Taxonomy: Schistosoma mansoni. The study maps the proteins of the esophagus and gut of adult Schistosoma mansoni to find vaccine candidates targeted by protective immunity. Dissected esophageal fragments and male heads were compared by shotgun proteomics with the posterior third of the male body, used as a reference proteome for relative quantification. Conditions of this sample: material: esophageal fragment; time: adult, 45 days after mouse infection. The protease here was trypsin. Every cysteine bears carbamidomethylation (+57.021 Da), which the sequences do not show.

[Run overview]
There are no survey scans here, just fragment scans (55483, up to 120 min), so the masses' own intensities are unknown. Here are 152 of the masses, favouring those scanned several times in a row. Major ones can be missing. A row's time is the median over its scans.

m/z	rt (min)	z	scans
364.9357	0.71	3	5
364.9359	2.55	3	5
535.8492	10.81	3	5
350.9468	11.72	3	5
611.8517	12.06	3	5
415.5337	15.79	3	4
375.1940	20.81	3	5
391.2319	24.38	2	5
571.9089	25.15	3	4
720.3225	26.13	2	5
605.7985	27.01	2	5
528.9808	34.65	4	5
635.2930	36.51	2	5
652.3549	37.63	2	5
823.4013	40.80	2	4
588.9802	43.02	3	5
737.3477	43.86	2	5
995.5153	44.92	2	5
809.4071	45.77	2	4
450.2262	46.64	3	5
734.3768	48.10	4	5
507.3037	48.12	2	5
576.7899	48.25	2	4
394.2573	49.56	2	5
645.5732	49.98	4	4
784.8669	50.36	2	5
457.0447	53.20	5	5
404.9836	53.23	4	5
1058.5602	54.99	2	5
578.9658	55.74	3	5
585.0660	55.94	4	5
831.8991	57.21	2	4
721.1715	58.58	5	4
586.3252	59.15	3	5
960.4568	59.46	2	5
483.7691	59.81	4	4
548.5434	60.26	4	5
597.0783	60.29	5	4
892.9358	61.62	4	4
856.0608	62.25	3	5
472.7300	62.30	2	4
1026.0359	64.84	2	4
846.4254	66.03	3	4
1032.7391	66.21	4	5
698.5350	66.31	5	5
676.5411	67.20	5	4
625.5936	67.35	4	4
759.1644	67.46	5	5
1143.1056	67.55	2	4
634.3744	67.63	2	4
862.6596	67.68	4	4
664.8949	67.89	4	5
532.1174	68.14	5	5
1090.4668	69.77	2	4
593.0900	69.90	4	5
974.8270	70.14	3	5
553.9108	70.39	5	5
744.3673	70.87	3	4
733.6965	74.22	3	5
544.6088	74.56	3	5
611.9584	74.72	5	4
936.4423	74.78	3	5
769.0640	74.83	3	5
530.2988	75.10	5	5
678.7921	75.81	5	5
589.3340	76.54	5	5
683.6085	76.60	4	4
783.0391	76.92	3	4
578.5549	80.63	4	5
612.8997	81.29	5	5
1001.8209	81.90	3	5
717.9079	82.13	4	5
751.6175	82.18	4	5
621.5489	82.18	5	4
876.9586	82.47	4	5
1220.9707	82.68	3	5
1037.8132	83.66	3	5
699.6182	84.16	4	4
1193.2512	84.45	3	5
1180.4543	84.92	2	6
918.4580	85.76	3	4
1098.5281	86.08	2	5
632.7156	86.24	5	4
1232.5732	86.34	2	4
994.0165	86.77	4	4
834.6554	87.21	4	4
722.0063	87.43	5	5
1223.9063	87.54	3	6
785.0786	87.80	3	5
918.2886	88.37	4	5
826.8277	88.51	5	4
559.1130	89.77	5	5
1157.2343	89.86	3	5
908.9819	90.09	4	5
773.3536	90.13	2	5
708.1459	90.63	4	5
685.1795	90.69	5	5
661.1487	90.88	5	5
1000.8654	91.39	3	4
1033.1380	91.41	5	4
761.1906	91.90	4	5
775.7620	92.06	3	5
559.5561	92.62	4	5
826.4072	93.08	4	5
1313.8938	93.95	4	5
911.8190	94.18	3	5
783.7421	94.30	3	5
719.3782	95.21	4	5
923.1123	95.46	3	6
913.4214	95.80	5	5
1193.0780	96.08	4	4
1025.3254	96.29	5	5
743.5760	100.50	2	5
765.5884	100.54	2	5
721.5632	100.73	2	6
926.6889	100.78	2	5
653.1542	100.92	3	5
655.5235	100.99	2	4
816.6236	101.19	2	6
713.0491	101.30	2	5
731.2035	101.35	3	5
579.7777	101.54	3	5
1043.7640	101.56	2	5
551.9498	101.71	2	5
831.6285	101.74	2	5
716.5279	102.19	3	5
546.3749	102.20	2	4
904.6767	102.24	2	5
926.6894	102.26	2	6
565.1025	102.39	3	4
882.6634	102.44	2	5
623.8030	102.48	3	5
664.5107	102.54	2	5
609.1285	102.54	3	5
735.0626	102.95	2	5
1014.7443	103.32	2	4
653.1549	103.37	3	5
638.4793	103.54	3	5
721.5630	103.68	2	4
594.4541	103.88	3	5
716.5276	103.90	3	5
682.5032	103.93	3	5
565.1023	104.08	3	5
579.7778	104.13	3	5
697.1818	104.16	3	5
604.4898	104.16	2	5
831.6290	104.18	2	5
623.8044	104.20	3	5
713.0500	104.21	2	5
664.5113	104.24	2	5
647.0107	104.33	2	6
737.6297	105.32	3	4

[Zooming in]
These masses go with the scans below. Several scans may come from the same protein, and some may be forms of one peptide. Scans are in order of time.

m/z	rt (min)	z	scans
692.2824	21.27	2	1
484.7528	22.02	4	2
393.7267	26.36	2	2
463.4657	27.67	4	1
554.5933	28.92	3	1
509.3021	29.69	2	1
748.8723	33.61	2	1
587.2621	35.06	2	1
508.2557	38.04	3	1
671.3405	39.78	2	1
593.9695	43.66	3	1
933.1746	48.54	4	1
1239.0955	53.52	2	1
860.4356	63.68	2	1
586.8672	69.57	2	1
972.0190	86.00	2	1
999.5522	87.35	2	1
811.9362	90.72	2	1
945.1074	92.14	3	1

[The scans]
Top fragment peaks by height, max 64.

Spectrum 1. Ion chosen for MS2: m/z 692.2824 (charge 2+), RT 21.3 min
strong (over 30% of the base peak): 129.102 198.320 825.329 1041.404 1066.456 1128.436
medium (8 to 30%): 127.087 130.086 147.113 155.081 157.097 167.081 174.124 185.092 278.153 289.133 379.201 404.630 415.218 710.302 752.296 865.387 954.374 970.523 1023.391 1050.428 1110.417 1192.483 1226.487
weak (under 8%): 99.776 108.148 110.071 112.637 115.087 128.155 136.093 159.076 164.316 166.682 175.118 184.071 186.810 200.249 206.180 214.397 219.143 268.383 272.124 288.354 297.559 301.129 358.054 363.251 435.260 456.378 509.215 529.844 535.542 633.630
Fragment ions: {"147.113": "y1", "278.153": "y2", "379.201": "y3", "710.302": "y6", "825.329": "y7", "954.374": "y8", "1041.404": "y9", "1128.436": "y10", "159.076": "b2", "129.102": "y1-H2O", "130.086": "y1-NH3", "1023.391": "y9-H2O", "1110.417": "y10-H2O", "272.124": "internal PSS"}
Ranked matches:
* TGPSSEDTDDTMK	high
Source protein: Putative synapsin (A0A3Q0KL50)

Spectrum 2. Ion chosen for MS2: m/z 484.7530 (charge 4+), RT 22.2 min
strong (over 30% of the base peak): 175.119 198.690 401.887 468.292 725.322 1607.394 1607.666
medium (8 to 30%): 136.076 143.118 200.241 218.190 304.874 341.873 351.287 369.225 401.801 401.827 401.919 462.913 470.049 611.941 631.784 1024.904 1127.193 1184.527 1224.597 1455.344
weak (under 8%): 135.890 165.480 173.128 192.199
Fragment ions: {"175.119": "y1", "369.225": "y3", "468.292": "y4"}
Ranked matches:
* KPTSQTTSGPDRPDVPPR	low
Source protein: Putative synapsin (A0A3Q0KL50), if the peptide is right

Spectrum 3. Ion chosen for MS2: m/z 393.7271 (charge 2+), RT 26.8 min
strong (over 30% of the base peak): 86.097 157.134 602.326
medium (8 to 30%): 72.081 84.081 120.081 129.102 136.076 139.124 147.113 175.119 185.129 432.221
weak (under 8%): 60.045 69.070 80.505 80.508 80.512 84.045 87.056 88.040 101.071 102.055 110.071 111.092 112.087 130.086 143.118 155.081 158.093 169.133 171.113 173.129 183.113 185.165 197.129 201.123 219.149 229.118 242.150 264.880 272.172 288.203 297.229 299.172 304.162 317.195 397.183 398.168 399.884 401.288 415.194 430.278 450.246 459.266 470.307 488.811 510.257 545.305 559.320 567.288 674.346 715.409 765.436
Fragment ions: {"175.119": "y1", "304.162": "y2", "432.221": "y3", "545.305": "y4", "602.326": "y5", "715.409": "y6", "185.129": "b2", "242.150": "b3", "158.093": "y1-NH3", "415.194": "y3-NH3", "157.134": "a2", "143.118": "internal LG-CO", "171.113": "internal LG", "299.172": "internal GIQ", "84.045": "immonium E-H2O", "86.097": "immonium L/I", "101.071": "immonium Q", "102.055": "immonium E", "112.087": "immonium R-NH3"}
Ranked matches:
* ALGIQER	high
Source protein: histidine--tRNA ligase (A0A3Q0KDC5)

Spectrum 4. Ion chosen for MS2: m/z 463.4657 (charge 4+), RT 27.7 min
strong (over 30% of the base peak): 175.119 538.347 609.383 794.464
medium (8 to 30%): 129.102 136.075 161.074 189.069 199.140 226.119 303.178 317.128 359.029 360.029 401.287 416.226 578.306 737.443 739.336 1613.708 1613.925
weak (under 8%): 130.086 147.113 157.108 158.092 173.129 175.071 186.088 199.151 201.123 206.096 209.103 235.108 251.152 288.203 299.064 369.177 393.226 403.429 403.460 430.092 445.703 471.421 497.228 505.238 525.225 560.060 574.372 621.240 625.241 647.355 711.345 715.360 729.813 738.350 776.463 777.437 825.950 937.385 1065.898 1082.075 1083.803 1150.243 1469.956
Fragment ions: {"175.119": "y1", "393.226": "y3", "578.306": "y5", "715.360": "y6", "201.123": "b2", "729.813": "b13++", "157.108": "y1-H2O", "158.092": "y1-NH3", "173.129": "a2"}
Ranked matches:
* LSDNKDFNSDHNAAFR	fairly high
Source protein: SUN domain-containing protein (A0A5K4F203)
Likely also present: MGQAHLLR (2+), giving b2 189.069, y2 288.203, b3 317.128, y3 401.287, b5 525.225, y4 538.347, y5 609.383, y6 737.443, y7 794.464

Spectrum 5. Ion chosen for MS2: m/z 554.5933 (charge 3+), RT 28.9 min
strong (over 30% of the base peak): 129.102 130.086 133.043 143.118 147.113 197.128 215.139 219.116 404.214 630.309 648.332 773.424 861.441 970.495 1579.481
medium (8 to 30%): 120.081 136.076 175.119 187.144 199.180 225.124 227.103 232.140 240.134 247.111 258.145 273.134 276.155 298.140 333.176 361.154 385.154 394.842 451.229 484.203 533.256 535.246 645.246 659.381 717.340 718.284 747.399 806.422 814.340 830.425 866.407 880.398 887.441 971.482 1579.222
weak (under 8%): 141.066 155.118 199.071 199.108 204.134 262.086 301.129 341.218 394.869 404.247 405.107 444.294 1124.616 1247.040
Fragment ions: {"147.113": "y1", "333.176": "y3", "404.214": "y4", "533.256": "y5", "630.309": "y6", "717.340": "y7", "830.425": "y8", "887.441": "y9", "129.102": "y1-H2O", "130.086": "y1-NH3", "225.124": "b2-H2O", "385.154": "b3-H2O", "814.340": "b7-H2O", "215.139": "a2", "240.134": "internal GLS-H2O", "258.145": "internal GLS", "298.140": "internal PEA", "405.107": "internal CED", "484.203": "internal PEAAD", "133.043": "immonium C(cam)"}
Ranked matches:
* ELCEDKGLSPEAADK	high
Source protein: histidine--tRNA ligase (A0A3Q0KDC5)

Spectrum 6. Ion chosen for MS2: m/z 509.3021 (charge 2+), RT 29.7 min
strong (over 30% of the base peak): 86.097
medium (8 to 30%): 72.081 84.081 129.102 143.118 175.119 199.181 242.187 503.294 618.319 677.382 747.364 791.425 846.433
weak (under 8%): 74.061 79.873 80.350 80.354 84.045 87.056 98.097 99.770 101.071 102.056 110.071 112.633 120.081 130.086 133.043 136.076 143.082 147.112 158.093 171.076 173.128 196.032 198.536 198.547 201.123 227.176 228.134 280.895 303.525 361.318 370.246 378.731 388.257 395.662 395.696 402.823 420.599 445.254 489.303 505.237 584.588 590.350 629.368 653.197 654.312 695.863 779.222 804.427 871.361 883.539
Fragment ions: {"147.112": "y1", "388.257": "y3", "489.303": "y4", "590.350": "y5", "677.382": "y6", "791.425": "y7", "227.176": "b2", "129.102": "y1-H2O", "130.086": "y1-NH3", "242.187": "y2-H2O", "370.246": "y3-H2O", "199.181": "a2", "228.134": "internal LN", "74.061": "immonium T", "84.045": "immonium Q-NH3", "84.081": "immonium K-NH3", "86.097": "immonium L/I", "87.056": "immonium N", "101.071": "immonium Q"}
Ranked matches:
* LLNSTTQIK	high
Source protein: Nucleoporin seh1 (Sec13-like protein) (G4VQM9)

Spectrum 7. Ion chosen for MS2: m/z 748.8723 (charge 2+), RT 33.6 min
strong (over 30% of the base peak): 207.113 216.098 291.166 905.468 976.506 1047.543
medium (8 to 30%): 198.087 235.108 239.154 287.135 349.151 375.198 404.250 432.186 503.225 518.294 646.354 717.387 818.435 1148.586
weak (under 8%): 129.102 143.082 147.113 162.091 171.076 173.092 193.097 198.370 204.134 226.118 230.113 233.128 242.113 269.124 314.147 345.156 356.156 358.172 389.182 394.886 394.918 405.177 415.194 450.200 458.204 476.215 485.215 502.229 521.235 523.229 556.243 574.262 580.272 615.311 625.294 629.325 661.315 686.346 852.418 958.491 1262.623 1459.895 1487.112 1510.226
Fragment ions: {"147.113": "y1", "204.134": "y2", "291.166": "y3", "404.250": "y4", "518.294": "y5", "646.354": "y6", "717.387": "y7", "818.435": "y8", "905.468": "y9", "976.506": "y10", "1047.543": "y11", "1148.586": "y12", "1262.623": "y13", "235.108": "b2", "349.151": "b3", "450.200": "b4", "521.235": "b5", "129.102": "y1-H2O", "629.325": "y6-NH3", "958.491": "y10-H2O", "432.186": "b4-H2O", "503.225": "b5-H2O", "574.262": "b6-H2O", "207.113": "a2", "143.082": "internal AA", "173.092": "internal TA", "198.087": "internal NT-H2O", "216.098": "internal NT", "230.113": "internal AAS", "269.124": "internal NTA-H2O", "287.135": "internal NTA", "314.147": "internal AQN", "358.172": "internal NTAA", "415.194": "internal TAQN"}
Ranked matches:
* SFNTAASTAQNISGK	high
Source protein: Putative synapsin (A0A3Q0KL50)

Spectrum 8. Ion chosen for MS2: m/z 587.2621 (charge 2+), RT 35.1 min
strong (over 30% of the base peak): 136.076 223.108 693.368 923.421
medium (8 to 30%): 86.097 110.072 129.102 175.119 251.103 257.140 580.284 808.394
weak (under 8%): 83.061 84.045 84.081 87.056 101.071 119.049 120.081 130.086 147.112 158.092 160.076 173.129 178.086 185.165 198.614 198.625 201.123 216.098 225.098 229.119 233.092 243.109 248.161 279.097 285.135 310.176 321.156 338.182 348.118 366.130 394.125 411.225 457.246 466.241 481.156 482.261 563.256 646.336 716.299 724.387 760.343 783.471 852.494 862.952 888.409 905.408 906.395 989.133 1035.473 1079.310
Fragment ions: {"175.119": "y1", "338.182": "y2", "466.241": "y3", "580.284": "y4", "693.368": "y5", "808.394": "y6", "923.421": "y7", "251.103": "b2", "366.130": "b3", "481.156": "b4", "158.092": "y1-NH3", "321.156": "y2-NH3", "563.256": "y4-NH3", "905.408": "y7-H2O", "906.395": "y7-NH3", "233.092": "b2-H2O", "348.118": "b3-H2O", "223.108": "a2", "201.123": "internal DI-CO", "229.119": "internal DI", "243.109": "internal NQ", "279.097": "internal YD", "394.125": "internal YDD", "84.045": "immonium Q-NH3", "86.097": "immonium L/I", "87.056": "immonium N", "101.071": "immonium Q", "136.076": "immonium Y"}
Ranked matches:
* SYDDINQYR	high
Source protein: small monomeric GTPase (Smras1, Q26560)
Likely also present: HFGASTDFYK (2+), giving y1 147.112, b2 285.135, y2 310.176, y3 457.246, b7 716.299, y8 888.409, y9 1035.473

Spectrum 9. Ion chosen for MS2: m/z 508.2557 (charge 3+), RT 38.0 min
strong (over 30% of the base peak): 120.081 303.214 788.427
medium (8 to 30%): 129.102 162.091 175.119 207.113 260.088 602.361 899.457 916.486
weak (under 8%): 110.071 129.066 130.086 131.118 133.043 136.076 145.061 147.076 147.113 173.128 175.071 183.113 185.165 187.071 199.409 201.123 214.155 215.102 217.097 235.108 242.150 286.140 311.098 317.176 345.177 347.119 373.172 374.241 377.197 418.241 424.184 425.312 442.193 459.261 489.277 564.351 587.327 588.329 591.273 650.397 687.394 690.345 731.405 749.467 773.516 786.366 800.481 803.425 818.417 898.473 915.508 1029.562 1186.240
Fragment ions: {"175.119": "y1", "303.214": "y2", "418.241": "y3", "489.277": "y4", "602.361": "y5", "731.405": "y6", "788.427": "y7", "916.486": "y8", "1029.562": "y9", "235.108": "b2", "898.473": "y8-H2O", "899.457": "y8-NH3", "217.097": "b2-H2O", "207.113": "a2", "145.061": "internal SG", "147.076": "internal SS-CO", "175.071": "internal SS", "187.071": "internal GE", "214.155": "internal LQ-CO", "242.150": "internal LQ", "260.088": "internal SGD", "286.140": "internal GDL", "347.119": "internal SSGD", "373.172": "internal SGDL", "120.081": "immonium F"}
Ranked matches:
* FSSGDLQGELADKR	high
Source protein: Putative synapsin (A0A3Q0KL50)

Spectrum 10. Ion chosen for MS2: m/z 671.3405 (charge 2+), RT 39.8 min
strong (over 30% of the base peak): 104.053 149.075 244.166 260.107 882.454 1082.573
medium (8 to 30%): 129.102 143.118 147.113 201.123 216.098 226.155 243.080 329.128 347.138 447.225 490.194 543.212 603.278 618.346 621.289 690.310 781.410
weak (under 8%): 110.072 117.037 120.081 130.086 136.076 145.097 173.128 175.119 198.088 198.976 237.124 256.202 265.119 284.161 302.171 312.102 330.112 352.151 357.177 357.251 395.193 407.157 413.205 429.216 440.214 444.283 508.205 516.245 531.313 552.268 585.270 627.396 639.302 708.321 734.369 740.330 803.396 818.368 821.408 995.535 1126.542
Fragment ions: {"147.113": "y1", "244.166": "y2", "357.251": "y3", "444.283": "y4", "531.313": "y5", "618.346": "y6", "781.410": "y7", "882.454": "y8", "995.535": "y9", "1082.573": "y10", "260.107": "b2", "347.138": "b3", "129.102": "y1-H2O", "130.086": "y1-NH3", "226.155": "y2-H2O", "243.080": "b2-NH3", "329.128": "b3-H2O", "330.112": "b3-NH3", "173.128": "internal SI-CO", "198.088": "internal QS-H2O", "201.123": "internal SI", "216.098": "internal QS", "237.124": "internal TY-CO", "265.119": "internal TY", "284.161": "internal SIT-H2O", "302.171": "internal SIT", "352.151": "internal TYS", "104.053": "immonium M", "136.076": "immonium Y"}
Ranked matches:
* MQSITYSSSIPK	high
Source protein: Putative synapsin (A0A3Q0KL50)

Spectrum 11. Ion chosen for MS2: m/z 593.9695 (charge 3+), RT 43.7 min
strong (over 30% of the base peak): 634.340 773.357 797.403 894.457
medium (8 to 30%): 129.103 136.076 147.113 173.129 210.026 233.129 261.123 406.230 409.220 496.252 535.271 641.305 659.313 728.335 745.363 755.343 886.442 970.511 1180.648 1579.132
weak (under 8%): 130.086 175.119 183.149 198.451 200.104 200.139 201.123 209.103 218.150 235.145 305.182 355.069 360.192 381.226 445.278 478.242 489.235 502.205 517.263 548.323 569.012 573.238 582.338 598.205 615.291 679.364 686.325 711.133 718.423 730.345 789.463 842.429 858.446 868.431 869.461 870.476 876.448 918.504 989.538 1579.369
Fragment ions: {"147.113": "y1", "218.150": "y2", "305.182": "y3", "406.230": "y4", "535.271": "y5", "634.340": "y6", "797.403": "y7", "894.457": "y8", "201.123": "b2", "409.220": "b4", "496.252": "b5", "659.313": "b6", "773.357": "b7", "886.442": "b8", "129.103": "y1-H2O", "130.086": "y1-NH3", "200.139": "y2-H2O", "517.263": "y5-H2O", "876.448": "y8-H2O", "989.538": "y9-H2O", "478.242": "b5-H2O", "641.305": "b6-H2O", "755.343": "b7-H2O", "868.431": "b8-H2O", "173.129": "a2", "381.226": "a4", "745.363": "a7", "858.446": "a8", "209.103": "internal AH", "233.129": "internal PY-CO", "261.123": "internal PY", "360.192": "internal PYV", "489.235": "internal PYVE", "502.205": "internal HSYN", "136.076": "immonium Y"}
Ranked matches:
* SLAHSYNIPYVETSAK	high
Source protein: small monomeric GTPase (Smras1, Q26560)
Likely also present: AGAAEAGLPLYR (2+), giving y1 175.119, b3 200.104, y4 548.323, y6 718.423, y7 789.463, y8 918.504

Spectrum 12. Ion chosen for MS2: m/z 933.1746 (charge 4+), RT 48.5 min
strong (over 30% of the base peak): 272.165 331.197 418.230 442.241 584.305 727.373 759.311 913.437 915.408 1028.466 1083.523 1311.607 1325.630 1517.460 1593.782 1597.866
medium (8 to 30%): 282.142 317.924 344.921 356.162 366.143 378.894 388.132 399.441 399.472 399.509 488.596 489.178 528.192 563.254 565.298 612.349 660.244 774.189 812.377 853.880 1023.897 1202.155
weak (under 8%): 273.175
Fragment ions: {"331.197": "y3", "418.230": "y4", "565.298": "y5", "1083.523": "y11", "1325.630": "y13"}
Ranked matches:
* SNIGGLSSMQNTTHTNYSSHTWNQSSSSGLFSPSK	low
Source protein: Putative synapsin (A0A3Q0KL50), if the peptide is right

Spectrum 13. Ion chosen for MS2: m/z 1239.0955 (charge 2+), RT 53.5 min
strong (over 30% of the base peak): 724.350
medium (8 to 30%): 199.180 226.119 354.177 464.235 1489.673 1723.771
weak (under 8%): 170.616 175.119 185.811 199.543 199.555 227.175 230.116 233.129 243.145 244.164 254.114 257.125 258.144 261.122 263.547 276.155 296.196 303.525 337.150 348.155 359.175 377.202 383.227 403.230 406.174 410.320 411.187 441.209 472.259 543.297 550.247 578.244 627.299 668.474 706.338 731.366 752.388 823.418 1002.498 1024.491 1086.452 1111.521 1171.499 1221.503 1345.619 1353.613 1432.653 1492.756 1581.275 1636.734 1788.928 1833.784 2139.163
Fragment ions: {"276.155": "y2", "377.202": "y3", "464.235": "y4", "627.299": "y5", "724.350": "y6", "823.418": "y7", "1024.491": "y9", "1111.521": "y10", "1345.619": "y12", "1432.653": "y13", "1489.673": "y14", "1636.734": "y15", "1723.771": "y16", "227.175": "b2", "258.144": "y2-H2O", "706.338": "y6-H2O", "296.196": "b3-H2O", "383.227": "b4-H2O", "199.180": "a2", "226.119": "internal PQ", "233.129": "internal PY-CO", "257.125": "internal QQ", "261.122": "internal PY", "348.155": "internal PYS", "354.177": "internal PQQ", "441.209": "internal SPQQ", "578.244": "internal PYSTE"}
Ranked matches:
* IISSPQQSFGSSFSSNVPYSTEK	high
Source protein: Putative synapsin (A0A3Q0KL50)

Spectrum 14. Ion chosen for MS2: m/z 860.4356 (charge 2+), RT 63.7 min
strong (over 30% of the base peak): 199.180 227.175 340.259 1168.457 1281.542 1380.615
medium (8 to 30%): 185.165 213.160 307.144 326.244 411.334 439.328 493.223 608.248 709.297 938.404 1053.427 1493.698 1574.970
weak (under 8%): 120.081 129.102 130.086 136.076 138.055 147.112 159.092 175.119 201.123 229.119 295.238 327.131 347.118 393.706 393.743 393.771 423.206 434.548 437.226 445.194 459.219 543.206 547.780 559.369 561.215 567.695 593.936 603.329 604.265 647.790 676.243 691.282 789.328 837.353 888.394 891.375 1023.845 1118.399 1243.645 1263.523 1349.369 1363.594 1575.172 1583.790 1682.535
Fragment ions: {"147.112": "y1", "307.144": "y2", "493.223": "y3", "608.248": "y4", "709.297": "y5", "837.353": "y6", "938.404": "y7", "1053.427": "y8", "1168.457": "y9", "1281.542": "y10", "1380.615": "y11", "1493.698": "y12", "227.175": "b2", "340.259": "b3", "439.328": "b4", "129.102": "y1-H2O", "130.086": "y1-NH3", "691.282": "y5-H2O", "1263.523": "y10-H2O", "1363.594": "y11-NH3", "199.180": "a2", "411.334": "a4", "185.165": "internal LV-CO", "201.123": "internal ID-CO", "213.160": "internal LV", "229.119": "internal ID", "326.244": "internal LLV", "347.118": "internal WC", "445.194": "internal IDDT", "159.092": "immonium W"}
Ranked matches:
* ILLVIDDTQTDWCK	high
Source protein: Putative synapsin (A0A3Q0KL50)

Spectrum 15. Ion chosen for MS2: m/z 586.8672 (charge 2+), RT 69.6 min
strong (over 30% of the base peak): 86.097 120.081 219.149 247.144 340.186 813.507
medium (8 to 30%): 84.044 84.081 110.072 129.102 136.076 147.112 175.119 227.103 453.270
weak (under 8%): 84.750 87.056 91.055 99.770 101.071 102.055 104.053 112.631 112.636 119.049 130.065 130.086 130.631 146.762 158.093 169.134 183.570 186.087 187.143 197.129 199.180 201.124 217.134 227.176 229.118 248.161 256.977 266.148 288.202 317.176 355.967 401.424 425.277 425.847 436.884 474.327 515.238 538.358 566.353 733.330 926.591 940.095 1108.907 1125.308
Fragment ions: {"147.112": "y1", "248.161": "y2", "474.327": "y4", "813.507": "y7", "926.591": "y8", "247.144": "b2", "129.102": "y1-H2O", "130.086": "y1-NH3", "219.149": "a2", "199.180": "internal LL-CO", "227.103": "internal PE", "227.176": "internal LL", "340.186": "internal IPE", "453.270": "internal IPEL", "566.353": "internal PELLL", "84.044": "immonium E-H2O", "84.081": "immonium K-NH3", "86.097": "immonium L/I", "102.055": "immonium E", "120.081": "immonium F"}
Ranked matches:
* VFIPELLLTK	high
Source protein: Dock-9, putative (A0A5K4F021)

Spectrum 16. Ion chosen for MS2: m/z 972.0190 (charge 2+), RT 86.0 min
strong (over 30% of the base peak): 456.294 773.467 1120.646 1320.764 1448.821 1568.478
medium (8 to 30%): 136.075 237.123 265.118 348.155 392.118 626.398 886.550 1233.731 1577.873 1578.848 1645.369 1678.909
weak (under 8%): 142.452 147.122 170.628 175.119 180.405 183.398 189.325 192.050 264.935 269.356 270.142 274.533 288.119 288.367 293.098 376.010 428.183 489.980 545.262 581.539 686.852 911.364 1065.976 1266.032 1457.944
Fragment ions: {"175.119": "y1", "456.294": "y4", "626.398": "y6", "773.467": "y7", "886.550": "y8", "1120.646": "y10", "1233.731": "y11", "1320.764": "y12", "1448.821": "y14", "1577.873": "y15", "1678.909": "y16", "265.118": "b2", "348.155": "b3-H2O", "237.123": "a2", "288.119": "internal TEG", "136.075": "immonium Y"}
Ranked matches:
* TYTEGASLFSIFGLPLAR	high
Source protein: SUN domain-containing protein (A0A5K4F203)

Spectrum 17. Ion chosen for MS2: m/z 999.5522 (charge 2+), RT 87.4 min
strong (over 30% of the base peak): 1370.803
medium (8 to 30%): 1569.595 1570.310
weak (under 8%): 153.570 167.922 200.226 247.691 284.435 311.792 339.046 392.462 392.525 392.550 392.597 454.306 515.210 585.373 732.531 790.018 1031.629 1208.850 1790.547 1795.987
Fragment ions: {"585.373": "y5", "1031.629": "y9", "1370.803": "y12", "515.210": "b5"}
Ranked matches:
* LDGNDLPIELFSVPLISR	low
Source protein: SNF-related serine/threonine-protein kinase (A0A3Q0KHB4), if the peptide is right

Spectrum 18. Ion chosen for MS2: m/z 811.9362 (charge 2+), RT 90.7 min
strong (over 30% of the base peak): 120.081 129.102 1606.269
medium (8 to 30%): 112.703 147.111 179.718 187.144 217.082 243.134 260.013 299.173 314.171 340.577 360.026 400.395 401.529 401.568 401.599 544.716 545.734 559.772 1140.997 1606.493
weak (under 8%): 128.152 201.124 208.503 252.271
Fragment ions: no ion series assigned
Ranked matches: unidentified

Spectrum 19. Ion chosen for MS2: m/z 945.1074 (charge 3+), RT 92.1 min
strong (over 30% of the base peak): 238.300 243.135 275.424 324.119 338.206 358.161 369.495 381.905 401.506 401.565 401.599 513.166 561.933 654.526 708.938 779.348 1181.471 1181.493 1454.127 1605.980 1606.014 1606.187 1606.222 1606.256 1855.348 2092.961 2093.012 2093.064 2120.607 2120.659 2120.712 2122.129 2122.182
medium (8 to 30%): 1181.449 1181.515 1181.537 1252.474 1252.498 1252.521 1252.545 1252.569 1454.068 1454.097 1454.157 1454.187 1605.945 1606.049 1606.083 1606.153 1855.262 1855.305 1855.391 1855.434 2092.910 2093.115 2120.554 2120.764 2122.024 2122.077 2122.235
Fragment ions: {"1181.537": "y10", "2093.012": "y18", "1252.521": "b10"}
Ranked matches:
* VSEDFYWNPNSSIIDSMLPTDQFK	low
Source protein: Dock-9, putative (A0A5K4F021), if the peptide is right

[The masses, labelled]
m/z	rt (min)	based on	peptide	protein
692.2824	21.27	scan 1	TGPSSEDTDDTMK	Putative synapsin (A0A3Q0KL50)
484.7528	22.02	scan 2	KPTSQTTSGPDRPDVPPR (uncertain)	Putative synapsin (A0A3Q0KL50), if the peptide is right
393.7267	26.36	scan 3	ALGIQER	histidine--tRNA ligase (A0A3Q0KDC5)
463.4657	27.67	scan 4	LSDNKDFNSDHNAAFR	SUN domain-containing protein (A0A5K4F203)
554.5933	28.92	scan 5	ELCEDKGLSPEAADK	histidine--tRNA ligase (A0A3Q0KDC5)
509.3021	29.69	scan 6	LLNSTTQIK	Nucleoporin seh1 (Sec13-like protein) (G4VQM9)
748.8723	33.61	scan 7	SFNTAASTAQNISGK	Putative synapsin (A0A3Q0KL50)
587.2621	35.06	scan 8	SYDDINQYR	Smras1
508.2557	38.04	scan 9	FSSGDLQGELADKR	Putative synapsin (A0A3Q0KL50)
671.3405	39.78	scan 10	MQSITYSSSIPK	Putative synapsin (A0A3Q0KL50)
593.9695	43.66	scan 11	SLAHSYNIPYVETSAK	Smras1
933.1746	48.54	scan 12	SNIGGLSSMQNTTHTNYSSHTWNQSSSSGLFSPSK (uncertain)	Putative synapsin (A0A3Q0KL50), if the peptide is right
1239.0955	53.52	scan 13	IISSPQQSFGSSFSSNVPYSTEK	Putative synapsin (A0A3Q0KL50)
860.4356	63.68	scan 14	ILLVIDDTQTDWCK	Putative synapsin (A0A3Q0KL50)
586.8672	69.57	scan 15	VFIPELLLTK	Dock-9, putative (A0A5K4F021)
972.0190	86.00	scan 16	TYTEGASLFSIFGLPLAR	SUN domain-containing protein (A0A5K4F203)
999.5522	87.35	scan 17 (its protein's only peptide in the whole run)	LDGNDLPIELFSVPLISR (uncertain)	SNF-related serine/threonine-protein kinase (A0A3Q0KHB4), if the peptide is right (rests on one peptide)
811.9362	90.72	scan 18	no label	-
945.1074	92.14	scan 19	VSEDFYWNPNSSIIDSMLPTDQFK (only a guess)	Dock-9, putative (A0A5K4F021), if the peptide is right

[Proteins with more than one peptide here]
- Scans 1, 7, 9, 10, 13 and 14: 6 peptides of Putative synapsin (A0A3Q0KL50). These scans cover residues 13-26, 153-167, 176-189, 473-484, 705-727 and 758-770 of its 783 residues. Scans 2 and 12 may belong here too.
- Scans 3 and 5: 2 peptides of histidine--tRNA ligase (A0A3Q0KDC5). These scans cover residues 236-250 and 295-301 of its 536 residues.
- Scans 4 and 16: 2 peptides of SUN domain-containing protein (A0A5K4F203). These scans cover residues 703-718 and 977-994 of its 1126 residues.
- Scans 8 and 11: 2 peptides of small monomeric GTPase (Smras1, Q26560). These scans cover residues 89-97 and 132-147 of its 184 residues.